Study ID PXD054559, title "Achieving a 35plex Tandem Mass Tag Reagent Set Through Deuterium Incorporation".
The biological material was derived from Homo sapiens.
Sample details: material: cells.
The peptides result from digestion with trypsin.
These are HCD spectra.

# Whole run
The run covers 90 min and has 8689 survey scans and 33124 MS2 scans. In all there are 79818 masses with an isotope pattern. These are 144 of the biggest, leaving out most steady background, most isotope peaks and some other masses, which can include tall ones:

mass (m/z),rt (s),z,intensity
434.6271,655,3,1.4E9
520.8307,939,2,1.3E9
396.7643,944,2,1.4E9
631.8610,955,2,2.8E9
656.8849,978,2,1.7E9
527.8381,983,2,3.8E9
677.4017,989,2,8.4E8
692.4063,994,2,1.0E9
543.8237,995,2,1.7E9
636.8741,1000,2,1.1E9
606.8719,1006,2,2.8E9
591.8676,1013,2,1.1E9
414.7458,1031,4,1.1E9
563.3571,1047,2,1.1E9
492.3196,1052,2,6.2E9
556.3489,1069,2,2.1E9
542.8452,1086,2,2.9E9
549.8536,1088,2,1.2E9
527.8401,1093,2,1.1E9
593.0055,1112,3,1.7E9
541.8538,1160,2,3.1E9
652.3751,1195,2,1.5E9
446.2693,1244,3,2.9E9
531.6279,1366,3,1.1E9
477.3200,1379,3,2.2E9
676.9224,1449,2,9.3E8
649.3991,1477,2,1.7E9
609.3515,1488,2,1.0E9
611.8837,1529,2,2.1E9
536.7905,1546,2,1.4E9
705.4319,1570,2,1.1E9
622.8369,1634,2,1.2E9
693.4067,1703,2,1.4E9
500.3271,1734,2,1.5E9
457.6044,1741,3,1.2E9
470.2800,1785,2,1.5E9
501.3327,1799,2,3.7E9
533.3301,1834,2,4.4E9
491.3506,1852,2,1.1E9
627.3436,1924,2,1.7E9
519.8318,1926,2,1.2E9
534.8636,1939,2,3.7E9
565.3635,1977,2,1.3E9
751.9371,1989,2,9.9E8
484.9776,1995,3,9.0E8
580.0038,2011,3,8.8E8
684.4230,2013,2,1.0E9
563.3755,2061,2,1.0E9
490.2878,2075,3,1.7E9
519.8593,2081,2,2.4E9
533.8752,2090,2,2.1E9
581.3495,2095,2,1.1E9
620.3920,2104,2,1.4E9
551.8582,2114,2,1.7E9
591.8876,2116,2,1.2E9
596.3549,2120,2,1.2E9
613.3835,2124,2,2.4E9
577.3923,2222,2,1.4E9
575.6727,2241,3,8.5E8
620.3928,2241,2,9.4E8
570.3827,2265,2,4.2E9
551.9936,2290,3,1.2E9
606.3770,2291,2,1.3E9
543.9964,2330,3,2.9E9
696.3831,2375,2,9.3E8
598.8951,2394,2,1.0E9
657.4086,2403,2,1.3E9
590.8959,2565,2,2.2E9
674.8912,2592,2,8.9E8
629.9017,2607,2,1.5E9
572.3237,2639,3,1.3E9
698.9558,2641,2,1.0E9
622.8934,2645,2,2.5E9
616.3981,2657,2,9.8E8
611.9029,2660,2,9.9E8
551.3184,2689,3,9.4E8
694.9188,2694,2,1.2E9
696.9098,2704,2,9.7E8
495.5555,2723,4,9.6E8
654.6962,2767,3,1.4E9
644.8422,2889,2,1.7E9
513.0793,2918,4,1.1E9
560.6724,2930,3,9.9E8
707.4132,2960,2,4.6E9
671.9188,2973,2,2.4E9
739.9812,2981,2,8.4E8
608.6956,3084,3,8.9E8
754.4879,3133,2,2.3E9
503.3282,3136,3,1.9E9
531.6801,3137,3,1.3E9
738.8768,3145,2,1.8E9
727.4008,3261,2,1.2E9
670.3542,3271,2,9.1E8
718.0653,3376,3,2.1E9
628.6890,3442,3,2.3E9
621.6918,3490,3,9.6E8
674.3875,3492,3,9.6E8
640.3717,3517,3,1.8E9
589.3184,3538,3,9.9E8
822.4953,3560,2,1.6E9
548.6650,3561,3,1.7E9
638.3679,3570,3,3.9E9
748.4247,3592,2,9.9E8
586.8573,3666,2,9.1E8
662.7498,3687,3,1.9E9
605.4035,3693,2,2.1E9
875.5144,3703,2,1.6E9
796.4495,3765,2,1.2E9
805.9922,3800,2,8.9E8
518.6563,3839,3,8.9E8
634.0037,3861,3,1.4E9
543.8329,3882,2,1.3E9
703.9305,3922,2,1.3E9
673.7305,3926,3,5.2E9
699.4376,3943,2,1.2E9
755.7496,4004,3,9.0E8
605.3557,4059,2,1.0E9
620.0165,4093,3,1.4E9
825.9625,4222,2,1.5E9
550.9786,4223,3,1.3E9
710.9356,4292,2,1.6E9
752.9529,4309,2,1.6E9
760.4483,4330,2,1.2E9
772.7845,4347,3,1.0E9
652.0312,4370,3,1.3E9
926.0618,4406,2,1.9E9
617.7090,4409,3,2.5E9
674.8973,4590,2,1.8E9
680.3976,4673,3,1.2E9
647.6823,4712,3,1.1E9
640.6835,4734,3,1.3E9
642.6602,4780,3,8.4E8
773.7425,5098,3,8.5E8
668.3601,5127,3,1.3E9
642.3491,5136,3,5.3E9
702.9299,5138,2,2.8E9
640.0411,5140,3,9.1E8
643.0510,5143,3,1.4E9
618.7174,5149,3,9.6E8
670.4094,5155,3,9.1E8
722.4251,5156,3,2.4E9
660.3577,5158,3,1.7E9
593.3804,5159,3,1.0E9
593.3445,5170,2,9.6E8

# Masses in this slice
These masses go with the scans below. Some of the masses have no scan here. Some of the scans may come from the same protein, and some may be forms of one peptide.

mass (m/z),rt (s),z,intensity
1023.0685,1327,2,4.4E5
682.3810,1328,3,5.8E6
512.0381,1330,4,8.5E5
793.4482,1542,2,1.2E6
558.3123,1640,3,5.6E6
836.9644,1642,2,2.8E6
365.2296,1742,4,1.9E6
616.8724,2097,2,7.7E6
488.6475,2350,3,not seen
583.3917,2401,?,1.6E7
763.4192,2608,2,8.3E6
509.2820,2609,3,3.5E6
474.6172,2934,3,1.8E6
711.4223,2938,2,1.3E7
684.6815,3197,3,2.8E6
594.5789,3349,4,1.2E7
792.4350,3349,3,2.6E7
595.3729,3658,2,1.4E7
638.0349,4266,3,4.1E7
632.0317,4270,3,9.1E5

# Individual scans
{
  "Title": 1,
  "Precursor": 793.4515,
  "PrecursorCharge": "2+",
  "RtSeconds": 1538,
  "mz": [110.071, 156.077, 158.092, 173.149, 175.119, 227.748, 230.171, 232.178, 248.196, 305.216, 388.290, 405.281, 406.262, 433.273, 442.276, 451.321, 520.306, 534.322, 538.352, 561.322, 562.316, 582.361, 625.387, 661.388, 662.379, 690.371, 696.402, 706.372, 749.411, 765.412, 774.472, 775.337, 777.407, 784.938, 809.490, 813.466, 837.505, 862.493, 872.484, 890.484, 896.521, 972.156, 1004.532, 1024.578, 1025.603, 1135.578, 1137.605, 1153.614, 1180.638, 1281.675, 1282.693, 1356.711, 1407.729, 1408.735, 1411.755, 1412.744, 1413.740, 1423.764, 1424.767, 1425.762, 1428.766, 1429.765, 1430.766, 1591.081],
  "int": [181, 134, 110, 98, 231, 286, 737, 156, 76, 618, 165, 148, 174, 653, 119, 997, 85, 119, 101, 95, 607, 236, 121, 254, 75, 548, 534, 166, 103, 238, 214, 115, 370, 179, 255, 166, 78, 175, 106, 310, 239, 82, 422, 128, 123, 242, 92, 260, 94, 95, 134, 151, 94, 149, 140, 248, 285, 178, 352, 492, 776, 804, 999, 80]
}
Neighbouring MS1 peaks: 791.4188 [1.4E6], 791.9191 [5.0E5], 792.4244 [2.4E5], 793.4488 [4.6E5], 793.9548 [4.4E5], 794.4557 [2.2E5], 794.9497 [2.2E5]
Fragment ions: y1 451.321 | y2 582.361 | y3 696.402 | y4 809.490 | y5 896.521 | y6 1024.578 | y7 1153.614 | b1 433.273 | b2 562.316 | b3 690.371 | b4 777.407 | b5 890.484 | b6 1004.532 | b7 1135.578 | b5-H2O 872.484 | a1 405.281 | a2 534.322 | a3 662.379 | a4 749.411 | a5 862.493 | parent-NH3++ 784.938 | intact tag 305.216
Sequences that fit: {"(tmtpro)-QEQSLNMK(tmtpro)": "99%"}
From: Centromere-associated protein E (CENPE, Q02224)

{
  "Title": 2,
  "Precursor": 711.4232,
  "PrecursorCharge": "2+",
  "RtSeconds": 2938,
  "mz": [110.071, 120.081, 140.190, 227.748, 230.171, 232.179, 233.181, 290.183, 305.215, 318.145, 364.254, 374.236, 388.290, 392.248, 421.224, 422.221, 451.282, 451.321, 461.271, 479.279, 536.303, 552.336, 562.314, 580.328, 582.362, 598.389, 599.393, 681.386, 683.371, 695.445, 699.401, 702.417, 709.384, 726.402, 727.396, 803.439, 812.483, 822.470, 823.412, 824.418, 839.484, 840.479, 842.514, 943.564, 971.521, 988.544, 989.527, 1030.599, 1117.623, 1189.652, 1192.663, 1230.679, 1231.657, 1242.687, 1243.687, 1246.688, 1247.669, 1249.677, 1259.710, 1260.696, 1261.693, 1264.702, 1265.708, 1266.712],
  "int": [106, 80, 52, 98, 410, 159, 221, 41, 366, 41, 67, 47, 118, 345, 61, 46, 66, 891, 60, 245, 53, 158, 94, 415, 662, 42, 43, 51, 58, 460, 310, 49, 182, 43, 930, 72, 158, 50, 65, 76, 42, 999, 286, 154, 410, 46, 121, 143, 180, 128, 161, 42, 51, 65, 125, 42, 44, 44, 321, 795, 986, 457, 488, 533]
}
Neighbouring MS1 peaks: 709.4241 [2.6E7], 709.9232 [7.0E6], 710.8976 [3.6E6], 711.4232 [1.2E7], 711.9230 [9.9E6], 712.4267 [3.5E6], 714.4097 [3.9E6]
Fragment ions: y1 451.321 | y2 582.362 | y3 695.445 | y4 842.514 | y5 943.564 | y6 1030.599 | b1 392.248 | b2 479.279 | b3 580.328 | b4 727.396 | b5 840.479 | b6 971.521 | b2-H2O 461.271 | b3-H2O 562.314 | b4-H2O 709.384 | b5-H2O 822.470 | a1 364.254 | a2 451.282 | a3 552.336 | a4 699.401 | a5 812.483 | parent-H2O++ 702.417 | Imm-F 120.081 | intact tag 305.215
Sequences that fit: {"(tmtpro)-SSTFLMK(tmtpro)": "99%"}
From: Telomeric repeat-binding factor 1 (TERF1, P54274)

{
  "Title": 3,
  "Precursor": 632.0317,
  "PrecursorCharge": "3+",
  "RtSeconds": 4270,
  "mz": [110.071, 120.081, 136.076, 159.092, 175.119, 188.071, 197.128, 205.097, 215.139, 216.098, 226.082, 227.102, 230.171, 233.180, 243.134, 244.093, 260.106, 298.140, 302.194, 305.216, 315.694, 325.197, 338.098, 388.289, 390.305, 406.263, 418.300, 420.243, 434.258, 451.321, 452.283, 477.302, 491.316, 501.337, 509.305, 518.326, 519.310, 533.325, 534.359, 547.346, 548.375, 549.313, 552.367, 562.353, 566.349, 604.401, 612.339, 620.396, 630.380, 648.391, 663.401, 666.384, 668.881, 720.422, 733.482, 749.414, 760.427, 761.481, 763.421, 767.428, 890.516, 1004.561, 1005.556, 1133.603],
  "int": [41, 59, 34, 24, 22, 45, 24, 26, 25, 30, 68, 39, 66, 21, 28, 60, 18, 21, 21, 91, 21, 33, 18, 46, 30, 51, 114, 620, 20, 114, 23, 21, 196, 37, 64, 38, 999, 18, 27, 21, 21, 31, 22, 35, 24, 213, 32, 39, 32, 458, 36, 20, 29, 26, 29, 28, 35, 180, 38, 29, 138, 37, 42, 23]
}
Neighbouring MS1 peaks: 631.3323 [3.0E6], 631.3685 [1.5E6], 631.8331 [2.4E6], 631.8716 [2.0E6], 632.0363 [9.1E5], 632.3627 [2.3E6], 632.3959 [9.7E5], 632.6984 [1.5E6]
Fragment ions: y1 451.321 | y2 552.367 | y7 1133.603 | b1 418.300 | b3 648.391 | b4 761.481 | y2-H2O 534.359 | y3-NH3++ 325.197 | y6-H2O 1004.561 | y6-NH3 1005.556 | b2-H2O 501.337 | b3-H2O 630.380 | a1 390.305 | a3 620.396 | a4 733.482 | intact tag 305.216
Sequences that fit: {"(tmtpro)-LTELE(-h2o)NELNTK(tmtpro)": "30%", "(tmtpro)-LTELENE(-h2o)LNTK(tmtpro)": "15%", "anything else": "55%"}
From: Afadin (AFDN, P55196), if the peptide is right

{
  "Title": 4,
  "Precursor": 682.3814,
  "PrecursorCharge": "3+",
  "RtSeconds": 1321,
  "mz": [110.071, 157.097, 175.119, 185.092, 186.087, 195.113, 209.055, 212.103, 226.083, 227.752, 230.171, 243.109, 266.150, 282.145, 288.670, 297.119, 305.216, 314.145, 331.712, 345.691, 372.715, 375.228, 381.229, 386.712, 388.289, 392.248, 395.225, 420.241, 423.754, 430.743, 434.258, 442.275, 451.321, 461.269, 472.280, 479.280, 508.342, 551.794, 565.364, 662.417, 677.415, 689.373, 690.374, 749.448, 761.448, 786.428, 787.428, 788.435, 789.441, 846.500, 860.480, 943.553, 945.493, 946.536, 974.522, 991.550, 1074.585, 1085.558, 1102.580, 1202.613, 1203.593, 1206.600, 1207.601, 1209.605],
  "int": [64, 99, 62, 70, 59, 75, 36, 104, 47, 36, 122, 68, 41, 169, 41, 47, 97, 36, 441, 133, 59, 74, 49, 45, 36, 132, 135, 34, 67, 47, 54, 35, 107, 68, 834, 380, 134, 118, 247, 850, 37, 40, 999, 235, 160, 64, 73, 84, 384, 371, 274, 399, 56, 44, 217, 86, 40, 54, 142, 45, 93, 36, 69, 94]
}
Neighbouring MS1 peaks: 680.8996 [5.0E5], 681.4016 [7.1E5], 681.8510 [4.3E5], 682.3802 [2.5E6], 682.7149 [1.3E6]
Fragment ions: y1 451.321 | y2 508.342 | y3 565.364 | y4 662.417 | y4++ 331.712 | y5 749.448 | y5++ 375.228 | y6 846.500 | y6++ 423.754 | y7 943.553 | y7++ 472.280 | b1 392.248 | b2 479.280 | b4 690.374 | b5 789.441 | b6 860.480 | b7 974.522 | b8 1102.580 | b2-H2O 461.269 | b8-NH3 1085.558 | a5 761.448 | a8 1074.585 | internal SP-CO 157.097 | internal SP 185.092 | internal AN 186.087 | internal PP 195.113 | internal PN 212.103 | internal NQ 243.109 | internal PPS 282.145 | internal ANQ 314.145 | intact tag 305.216
Sequences that fit: {"(tmtpro)-SSPNVANQPPSPGGK(tmtpro)": "99%"}
From: Afadin (AFDN, P55196)

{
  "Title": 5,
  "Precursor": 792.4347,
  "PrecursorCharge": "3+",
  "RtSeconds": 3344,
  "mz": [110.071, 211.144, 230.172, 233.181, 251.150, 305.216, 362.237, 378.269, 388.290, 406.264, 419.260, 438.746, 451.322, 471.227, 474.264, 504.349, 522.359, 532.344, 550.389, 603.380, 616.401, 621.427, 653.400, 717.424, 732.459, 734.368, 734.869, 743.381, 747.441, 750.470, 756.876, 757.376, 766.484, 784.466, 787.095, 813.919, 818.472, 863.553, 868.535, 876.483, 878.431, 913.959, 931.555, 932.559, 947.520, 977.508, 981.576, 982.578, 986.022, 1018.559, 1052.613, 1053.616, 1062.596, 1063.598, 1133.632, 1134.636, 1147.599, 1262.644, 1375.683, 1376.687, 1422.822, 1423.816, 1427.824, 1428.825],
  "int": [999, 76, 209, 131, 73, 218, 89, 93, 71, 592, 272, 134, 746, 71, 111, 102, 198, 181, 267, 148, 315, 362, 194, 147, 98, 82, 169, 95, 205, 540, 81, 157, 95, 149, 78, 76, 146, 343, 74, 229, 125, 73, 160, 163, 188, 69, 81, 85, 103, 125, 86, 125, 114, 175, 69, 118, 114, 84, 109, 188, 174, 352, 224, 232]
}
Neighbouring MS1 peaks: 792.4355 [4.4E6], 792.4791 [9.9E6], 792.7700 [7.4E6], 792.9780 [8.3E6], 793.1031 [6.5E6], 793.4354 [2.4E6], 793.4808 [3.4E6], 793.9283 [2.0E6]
Fragment ions: y1 451.322 | y2 550.389 | y3 621.427 | y4 750.470 | y5 863.553 | b1 406.264 | b3 616.401 | b4 747.441 | b5 876.483 | b6 947.520 | b7 1018.559 | b8 1147.599 | b10 1375.683 | b11++ 756.876 | y4-H2O 732.459 | a1 378.269 | internal PL 211.144 | internal HL 251.150 | internal PLME 471.227 | Imm-H 110.071 | intact tag 305.216
Sequences that fit: {"(tmtpro)-TPLMEAAENNHLEAVK(tmtpro)": "99%"}
From: Histone-lysine N-methyltransferase EHMT1 (EHMT1, Q9H9B1)

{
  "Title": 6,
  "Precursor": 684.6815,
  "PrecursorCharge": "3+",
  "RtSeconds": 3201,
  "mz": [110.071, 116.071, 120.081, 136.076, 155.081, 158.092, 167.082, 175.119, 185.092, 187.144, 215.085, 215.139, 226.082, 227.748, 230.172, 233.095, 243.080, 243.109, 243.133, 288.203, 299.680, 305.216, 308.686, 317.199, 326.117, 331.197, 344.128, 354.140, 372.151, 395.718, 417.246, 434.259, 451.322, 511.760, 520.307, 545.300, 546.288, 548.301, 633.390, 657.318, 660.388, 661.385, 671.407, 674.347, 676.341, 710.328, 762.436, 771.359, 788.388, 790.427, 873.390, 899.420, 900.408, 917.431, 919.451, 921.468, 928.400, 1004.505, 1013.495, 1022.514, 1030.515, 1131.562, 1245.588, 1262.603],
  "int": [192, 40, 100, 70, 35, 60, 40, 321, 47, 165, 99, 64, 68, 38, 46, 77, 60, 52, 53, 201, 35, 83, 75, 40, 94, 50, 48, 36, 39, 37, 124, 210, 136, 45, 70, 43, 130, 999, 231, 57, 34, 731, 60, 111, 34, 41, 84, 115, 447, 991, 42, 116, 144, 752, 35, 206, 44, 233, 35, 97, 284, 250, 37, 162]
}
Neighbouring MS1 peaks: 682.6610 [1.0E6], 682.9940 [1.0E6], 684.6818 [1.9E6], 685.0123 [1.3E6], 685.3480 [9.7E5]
Fragment ions: y1 175.119 | y2 288.203 | y3 417.246 | y4 546.288 | y5 674.347 | y6 788.388 | y7 917.431 | y8 1030.515 | y9 1131.562 | y10 1262.603 | b1 434.259 | b2 548.301 | b3 661.385 | b4 790.427 | b5 921.468 | b6 1022.514 | y1-NH3 158.092 | y5-NH3 657.318 | y6-NH3 771.359 | y7-H2O 899.420 | y7-NH3 900.408 | y8-NH3 1013.495 | y10-NH3 1245.588 | b6-H2O 1004.505 | a2 520.307 | a3 633.390 | a4 762.436 | internal TI-CO 187.144 | internal MT-H2O 215.085 | internal TI 215.139 | internal MT 233.095 | internal NQ 243.109 | internal IE 243.133 | internal ENQ-H2O 354.140 | internal ENQ 372.151 | intact tag 305.216
Sequences that fit: {"(tmtpro)-ENIEMTIENQEELR": "99%"}
From: Centromere-associated protein E (CENPE, Q02224)

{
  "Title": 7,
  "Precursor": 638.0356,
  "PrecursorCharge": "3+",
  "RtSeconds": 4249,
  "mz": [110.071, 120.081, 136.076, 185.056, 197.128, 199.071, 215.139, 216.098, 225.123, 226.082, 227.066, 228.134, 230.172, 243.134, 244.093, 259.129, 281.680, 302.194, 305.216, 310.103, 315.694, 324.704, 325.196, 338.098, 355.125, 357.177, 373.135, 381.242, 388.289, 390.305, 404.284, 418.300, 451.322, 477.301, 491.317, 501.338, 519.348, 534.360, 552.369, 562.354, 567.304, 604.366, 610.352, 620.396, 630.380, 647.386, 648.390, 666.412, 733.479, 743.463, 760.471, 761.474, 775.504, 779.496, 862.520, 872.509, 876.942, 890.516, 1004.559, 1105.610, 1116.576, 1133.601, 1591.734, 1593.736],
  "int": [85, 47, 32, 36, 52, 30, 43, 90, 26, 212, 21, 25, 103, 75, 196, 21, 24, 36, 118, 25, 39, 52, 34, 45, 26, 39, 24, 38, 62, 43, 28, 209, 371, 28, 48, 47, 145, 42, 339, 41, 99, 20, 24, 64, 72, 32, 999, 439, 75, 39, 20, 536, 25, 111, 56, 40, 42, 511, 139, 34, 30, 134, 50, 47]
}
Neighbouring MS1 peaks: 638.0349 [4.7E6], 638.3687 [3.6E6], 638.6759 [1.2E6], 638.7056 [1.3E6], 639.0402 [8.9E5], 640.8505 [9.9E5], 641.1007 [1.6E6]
Fragment ions: y1 451.322 | y2 552.369 | y3 666.412 | y4 779.496 | b1 418.300 | b2 519.348 | b3 648.390 | b4 761.474 | b5 890.516 | b6 1004.559 | b7 1133.601 | y2-H2O 534.360 | y3-H2O++ 324.704 | y3-NH3++ 325.196 | y4-H2O++ 381.242 | b2-H2O 501.338 | b3-H2O 630.380 | b4-H2O 743.463 | b5-H2O 872.509 | b7-NH3 1116.576 | a1 390.305 | a3 620.396 | a4 733.479 | a5 862.520 | a7 1105.610 | internal EL-CO 215.139 | internal NT 216.098 | internal EL-H2O 225.123 | internal EN-H2O 226.082 | internal LN 228.134 | internal EL 243.134 | internal EN 244.093 | internal ENE-H2O 355.125 | internal LEN 357.177 | internal ENE 373.135 | intact tag 305.216
Sequences that fit: {"(tmtpro)-LTELENELNTK(tmtpro)": "99%"}
From: Afadin (AFDN, P55196)

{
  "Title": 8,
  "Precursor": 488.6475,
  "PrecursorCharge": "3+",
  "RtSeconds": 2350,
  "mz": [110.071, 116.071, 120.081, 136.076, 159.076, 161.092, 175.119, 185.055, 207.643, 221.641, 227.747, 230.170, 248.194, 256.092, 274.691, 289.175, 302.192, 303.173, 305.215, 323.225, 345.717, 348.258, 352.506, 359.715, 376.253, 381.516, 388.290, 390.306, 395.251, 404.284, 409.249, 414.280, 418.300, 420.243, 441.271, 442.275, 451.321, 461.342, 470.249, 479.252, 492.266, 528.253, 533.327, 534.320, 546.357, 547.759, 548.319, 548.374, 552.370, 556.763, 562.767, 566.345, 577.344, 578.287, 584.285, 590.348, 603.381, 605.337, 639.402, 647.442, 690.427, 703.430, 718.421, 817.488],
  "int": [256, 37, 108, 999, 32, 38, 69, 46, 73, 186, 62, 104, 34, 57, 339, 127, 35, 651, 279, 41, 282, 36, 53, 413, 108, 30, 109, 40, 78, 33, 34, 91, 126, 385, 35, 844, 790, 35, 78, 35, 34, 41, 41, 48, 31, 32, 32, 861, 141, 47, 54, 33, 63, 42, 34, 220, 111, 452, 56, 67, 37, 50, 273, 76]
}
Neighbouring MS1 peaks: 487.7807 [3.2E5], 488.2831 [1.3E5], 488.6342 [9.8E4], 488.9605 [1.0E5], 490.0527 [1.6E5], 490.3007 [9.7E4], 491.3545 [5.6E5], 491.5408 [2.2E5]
Fragment ions: y1 451.321 | y2 548.374 | y2++ 274.691 | y3 647.442 | b1 442.275 | b1++ 221.641 | b2 605.337 | b2++ 303.173 | b3 718.421 | b3++ 359.715 | b4 817.488 | b4++ 409.249 | a1 414.280 | a2 577.344 | a3 690.427 | Imm-H 110.071 | Imm-Y 136.076 | intact tag 305.215
Sequences that fit: {"(tmtpro)-HYLVVPK(tmtpro)": "95%"}
From: Adenosine 5'-monophosphoramidase HINT3 (HINT3, Q9NQE9)

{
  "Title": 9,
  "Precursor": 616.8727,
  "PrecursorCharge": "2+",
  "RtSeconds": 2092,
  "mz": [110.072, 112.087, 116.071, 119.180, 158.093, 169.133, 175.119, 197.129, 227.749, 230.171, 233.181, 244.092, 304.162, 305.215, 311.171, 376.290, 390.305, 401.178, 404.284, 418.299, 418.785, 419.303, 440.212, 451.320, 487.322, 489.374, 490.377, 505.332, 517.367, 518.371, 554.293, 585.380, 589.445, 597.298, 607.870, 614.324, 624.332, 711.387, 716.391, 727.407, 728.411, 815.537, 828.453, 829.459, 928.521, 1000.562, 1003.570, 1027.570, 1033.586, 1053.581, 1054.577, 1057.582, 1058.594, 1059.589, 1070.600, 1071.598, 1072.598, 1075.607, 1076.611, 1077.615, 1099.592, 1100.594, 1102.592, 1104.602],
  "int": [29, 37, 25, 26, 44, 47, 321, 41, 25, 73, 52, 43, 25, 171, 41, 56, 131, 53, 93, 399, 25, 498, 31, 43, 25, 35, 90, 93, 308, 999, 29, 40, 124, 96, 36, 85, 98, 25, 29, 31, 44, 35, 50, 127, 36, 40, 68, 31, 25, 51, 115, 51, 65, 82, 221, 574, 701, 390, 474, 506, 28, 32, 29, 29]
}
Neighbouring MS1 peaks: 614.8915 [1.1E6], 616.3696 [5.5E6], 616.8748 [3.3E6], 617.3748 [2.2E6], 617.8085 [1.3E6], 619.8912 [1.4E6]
Fragment ions: y1 175.119 | y2 304.162 | y5 614.324 | y6 727.407 | y7 828.453 | b1 404.284 | b2 505.332 | y1-NH3 158.093 | y3-NH3 401.178 | y5-NH3 597.298 | b2-H2O 487.322 | a1 376.290 | Imm-R-NH3 112.087 | intact tag 305.215 | y6 isotope 728.411 | y7 isotope 829.459
Sequences that fit: {"(tmtpro)-VTLPVNER selected as M+1": "70%", "anything else": "30%"}
From: WD repeat and FYVE domain-containing protein 3 (WDFY3, Q8IZQ1), if the peptide is right

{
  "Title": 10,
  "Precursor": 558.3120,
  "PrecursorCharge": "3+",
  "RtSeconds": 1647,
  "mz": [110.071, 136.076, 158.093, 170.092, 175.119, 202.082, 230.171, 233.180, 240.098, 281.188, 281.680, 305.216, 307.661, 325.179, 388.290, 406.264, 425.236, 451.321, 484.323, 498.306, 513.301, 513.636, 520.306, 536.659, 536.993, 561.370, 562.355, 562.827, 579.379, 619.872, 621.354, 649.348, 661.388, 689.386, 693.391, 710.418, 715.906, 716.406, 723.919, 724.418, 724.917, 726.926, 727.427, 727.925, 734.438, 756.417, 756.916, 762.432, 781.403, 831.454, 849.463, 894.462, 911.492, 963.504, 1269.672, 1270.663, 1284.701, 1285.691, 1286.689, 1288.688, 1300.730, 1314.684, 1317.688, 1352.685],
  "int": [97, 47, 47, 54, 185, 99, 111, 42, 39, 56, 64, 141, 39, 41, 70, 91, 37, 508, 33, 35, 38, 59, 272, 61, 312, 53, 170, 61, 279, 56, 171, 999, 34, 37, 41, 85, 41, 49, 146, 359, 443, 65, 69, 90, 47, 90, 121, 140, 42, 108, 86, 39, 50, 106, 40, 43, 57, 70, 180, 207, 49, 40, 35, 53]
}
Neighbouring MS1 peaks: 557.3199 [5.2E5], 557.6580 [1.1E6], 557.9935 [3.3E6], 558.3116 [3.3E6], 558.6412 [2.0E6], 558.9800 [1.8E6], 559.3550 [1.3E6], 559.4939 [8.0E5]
Fragment ions: y1 451.321 | y2 579.379 | y3 710.418 | y5 911.492 | b1 406.264 | b2 520.306 | b3 649.348 | b4 762.432 | b5 849.463 | b6 963.504 | y2-H2O 561.370 | y2-NH3 562.355 | y2-NH3++ 281.680 | y3-NH3 693.391 | y5-NH3 894.462 | b5-H2O 831.454 | a3 621.354 | a4 734.438 | internal SN 202.082 | intact tag 305.216
Sequences that fit: {"(tmtpro)-TNEISNMQK(tmtpro)": "99%"}
From: Centromere-associated protein E (CENPE, Q02224)

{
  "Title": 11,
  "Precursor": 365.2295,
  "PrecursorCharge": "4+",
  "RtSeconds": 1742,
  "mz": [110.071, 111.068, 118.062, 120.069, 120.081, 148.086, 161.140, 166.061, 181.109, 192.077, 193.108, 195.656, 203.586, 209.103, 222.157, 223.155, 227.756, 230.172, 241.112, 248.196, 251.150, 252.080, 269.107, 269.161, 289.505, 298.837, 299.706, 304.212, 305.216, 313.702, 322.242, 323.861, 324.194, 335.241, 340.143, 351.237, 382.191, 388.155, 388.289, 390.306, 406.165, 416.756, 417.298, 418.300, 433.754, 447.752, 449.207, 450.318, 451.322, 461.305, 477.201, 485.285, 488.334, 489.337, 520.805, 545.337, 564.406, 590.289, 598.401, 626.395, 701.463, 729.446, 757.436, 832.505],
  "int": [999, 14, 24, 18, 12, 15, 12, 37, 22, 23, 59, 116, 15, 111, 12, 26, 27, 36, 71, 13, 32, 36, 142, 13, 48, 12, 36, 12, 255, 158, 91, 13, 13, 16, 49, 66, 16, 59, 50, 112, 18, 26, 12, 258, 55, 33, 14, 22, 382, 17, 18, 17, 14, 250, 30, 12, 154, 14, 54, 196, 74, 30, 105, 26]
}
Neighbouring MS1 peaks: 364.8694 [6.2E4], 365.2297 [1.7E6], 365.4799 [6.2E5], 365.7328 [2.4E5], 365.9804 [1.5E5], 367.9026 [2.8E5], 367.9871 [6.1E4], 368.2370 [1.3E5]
Fragment ions: y1 451.322 | y2 564.406 | y3 701.463 | y3++ 351.237 | y4 832.505 | y4++ 416.756 | y5++ 485.285 | y5+++ 323.861 | y6++ 520.805 | b1 418.300 | b2 489.337 | b3 626.395 | b3++ 313.702 | b4 757.436 | b5++ 447.752 | b5+++ 298.837 | a1 390.306 | a3 598.401 | parent++ 729.446 | internal AH-CO 181.109 | internal AH 209.103 | internal HL-CO 223.155 | internal HM-CO 241.112 | internal HL 251.150 | internal HM 269.107 | internal AHM 340.143 | internal MHL 382.191 | internal HMH 406.165 | internal AHMH 477.201 | Imm-H 110.071 | intact tag 305.216 | y5+++ isotope 324.194
Sequences that fit: {"(tmtpro)-IAHMHLK(tmtpro)": "99%"}
From: Centromere-associated protein E (CENPE, Q02224)

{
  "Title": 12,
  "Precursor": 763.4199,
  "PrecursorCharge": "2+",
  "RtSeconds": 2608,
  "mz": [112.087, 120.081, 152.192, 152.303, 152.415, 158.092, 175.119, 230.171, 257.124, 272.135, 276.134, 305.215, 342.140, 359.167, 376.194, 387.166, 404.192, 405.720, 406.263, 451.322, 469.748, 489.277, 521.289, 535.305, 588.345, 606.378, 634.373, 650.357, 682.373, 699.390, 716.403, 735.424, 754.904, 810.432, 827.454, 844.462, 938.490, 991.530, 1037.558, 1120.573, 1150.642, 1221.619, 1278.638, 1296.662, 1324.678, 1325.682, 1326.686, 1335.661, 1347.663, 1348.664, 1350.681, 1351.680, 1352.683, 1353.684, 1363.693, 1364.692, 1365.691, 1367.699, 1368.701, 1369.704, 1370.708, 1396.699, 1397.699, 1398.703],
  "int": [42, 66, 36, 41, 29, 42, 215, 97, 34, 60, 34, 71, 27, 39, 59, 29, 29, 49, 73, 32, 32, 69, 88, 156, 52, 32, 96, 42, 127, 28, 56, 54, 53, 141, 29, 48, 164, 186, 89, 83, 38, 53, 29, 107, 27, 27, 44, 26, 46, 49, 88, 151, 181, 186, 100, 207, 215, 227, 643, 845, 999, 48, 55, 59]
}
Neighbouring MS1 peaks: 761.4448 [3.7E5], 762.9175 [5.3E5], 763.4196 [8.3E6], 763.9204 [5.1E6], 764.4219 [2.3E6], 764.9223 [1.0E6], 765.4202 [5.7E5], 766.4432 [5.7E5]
Fragment ions: y1 175.119 | y3 376.194 | y4 489.277 | y5 588.345 | y6 716.403 | y7 844.462 | y8 991.530 | y9 1120.573 | b1 406.263 | b2 535.305 | b3 682.373 | b4 810.432 | b5 938.490 | b6 1037.558 | b7 1150.642 | y1-NH3 158.092 | y2-NH3 272.135 | y3-NH3 359.167 | parent-NH3++ 754.904 | internal FQQ 404.192 | Imm-R-NH3 112.087 | Imm-F 120.081 | intact tag 305.215
Sequences that fit: {"(tmtpro)-TEFQQVLSNR": "99%"}
From: Centromere-associated protein E (CENPE, Q02224)

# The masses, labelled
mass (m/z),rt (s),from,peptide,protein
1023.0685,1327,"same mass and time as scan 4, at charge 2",(tmtpro)-SSPNVANQPPSPGGK(tmtpro),AFDN
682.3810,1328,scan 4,(tmtpro)-SSPNVANQPPSPGGK(tmtpro),AFDN
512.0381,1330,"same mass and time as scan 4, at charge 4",(tmtpro)-SSPNVANQPPSPGGK(tmtpro),AFDN
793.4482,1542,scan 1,(tmtpro)-QEQSLNMK(tmtpro),CENPE
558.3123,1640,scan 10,(tmtpro)-TNEISNMQK(tmtpro),CENPE
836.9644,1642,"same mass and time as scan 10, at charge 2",(tmtpro)-TNEISNMQK(tmtpro),CENPE
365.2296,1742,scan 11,(tmtpro)-IAHMHLK(tmtpro),CENPE
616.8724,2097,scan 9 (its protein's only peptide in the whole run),(tmtpro)-VTLPVNER selected as M+1 (uncertain),"WDFY3, if the peptide is right (rests on one peptide)"
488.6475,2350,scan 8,(tmtpro)-HYLVVPK(tmtpro),HINT3
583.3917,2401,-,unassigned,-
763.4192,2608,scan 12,(tmtpro)-TEFQQVLSNR,CENPE
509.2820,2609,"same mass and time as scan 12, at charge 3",(tmtpro)-TEFQQVLSNR,CENPE
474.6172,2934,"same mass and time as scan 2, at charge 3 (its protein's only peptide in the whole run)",(tmtpro)-SSTFLMK(tmtpro),TERF1 (rests on one peptide)
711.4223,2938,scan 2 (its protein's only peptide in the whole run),(tmtpro)-SSTFLMK(tmtpro),TERF1 (rests on one peptide)
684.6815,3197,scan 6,(tmtpro)-ENIEMTIENQEELR,CENPE
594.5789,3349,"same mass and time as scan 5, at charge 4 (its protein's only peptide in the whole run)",(tmtpro)-TPLMEAAENNHLEAVK(tmtpro),EHMT1 (rests on one peptide)
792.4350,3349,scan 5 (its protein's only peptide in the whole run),(tmtpro)-TPLMEAAENNHLEAVK(tmtpro),EHMT1 (rests on one peptide)
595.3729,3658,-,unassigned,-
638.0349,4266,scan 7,(tmtpro)-LTELENELNTK(tmtpro),AFDN
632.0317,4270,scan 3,(tmtpro)-LTELE(-h2o)NELNTK(tmtpro) (only a guess),"AFDN, if the peptide is right"

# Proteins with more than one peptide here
- Scans 1, 6, 10, 11 and 12: 5 peptides of Centromere-associated protein E (CENPE, Q02224). These scans cover residues 1075-1088, 1386-1393, 1748-1756, 1778-1784 and 2256-2265 of its 2701 residues.
- Scans 4 and 7: 2 peptides of Afadin (AFDN, P55196). These scans cover residues 1172-1186 and 1814-1824 of its 1824 residues. Scan 3 may belong here too.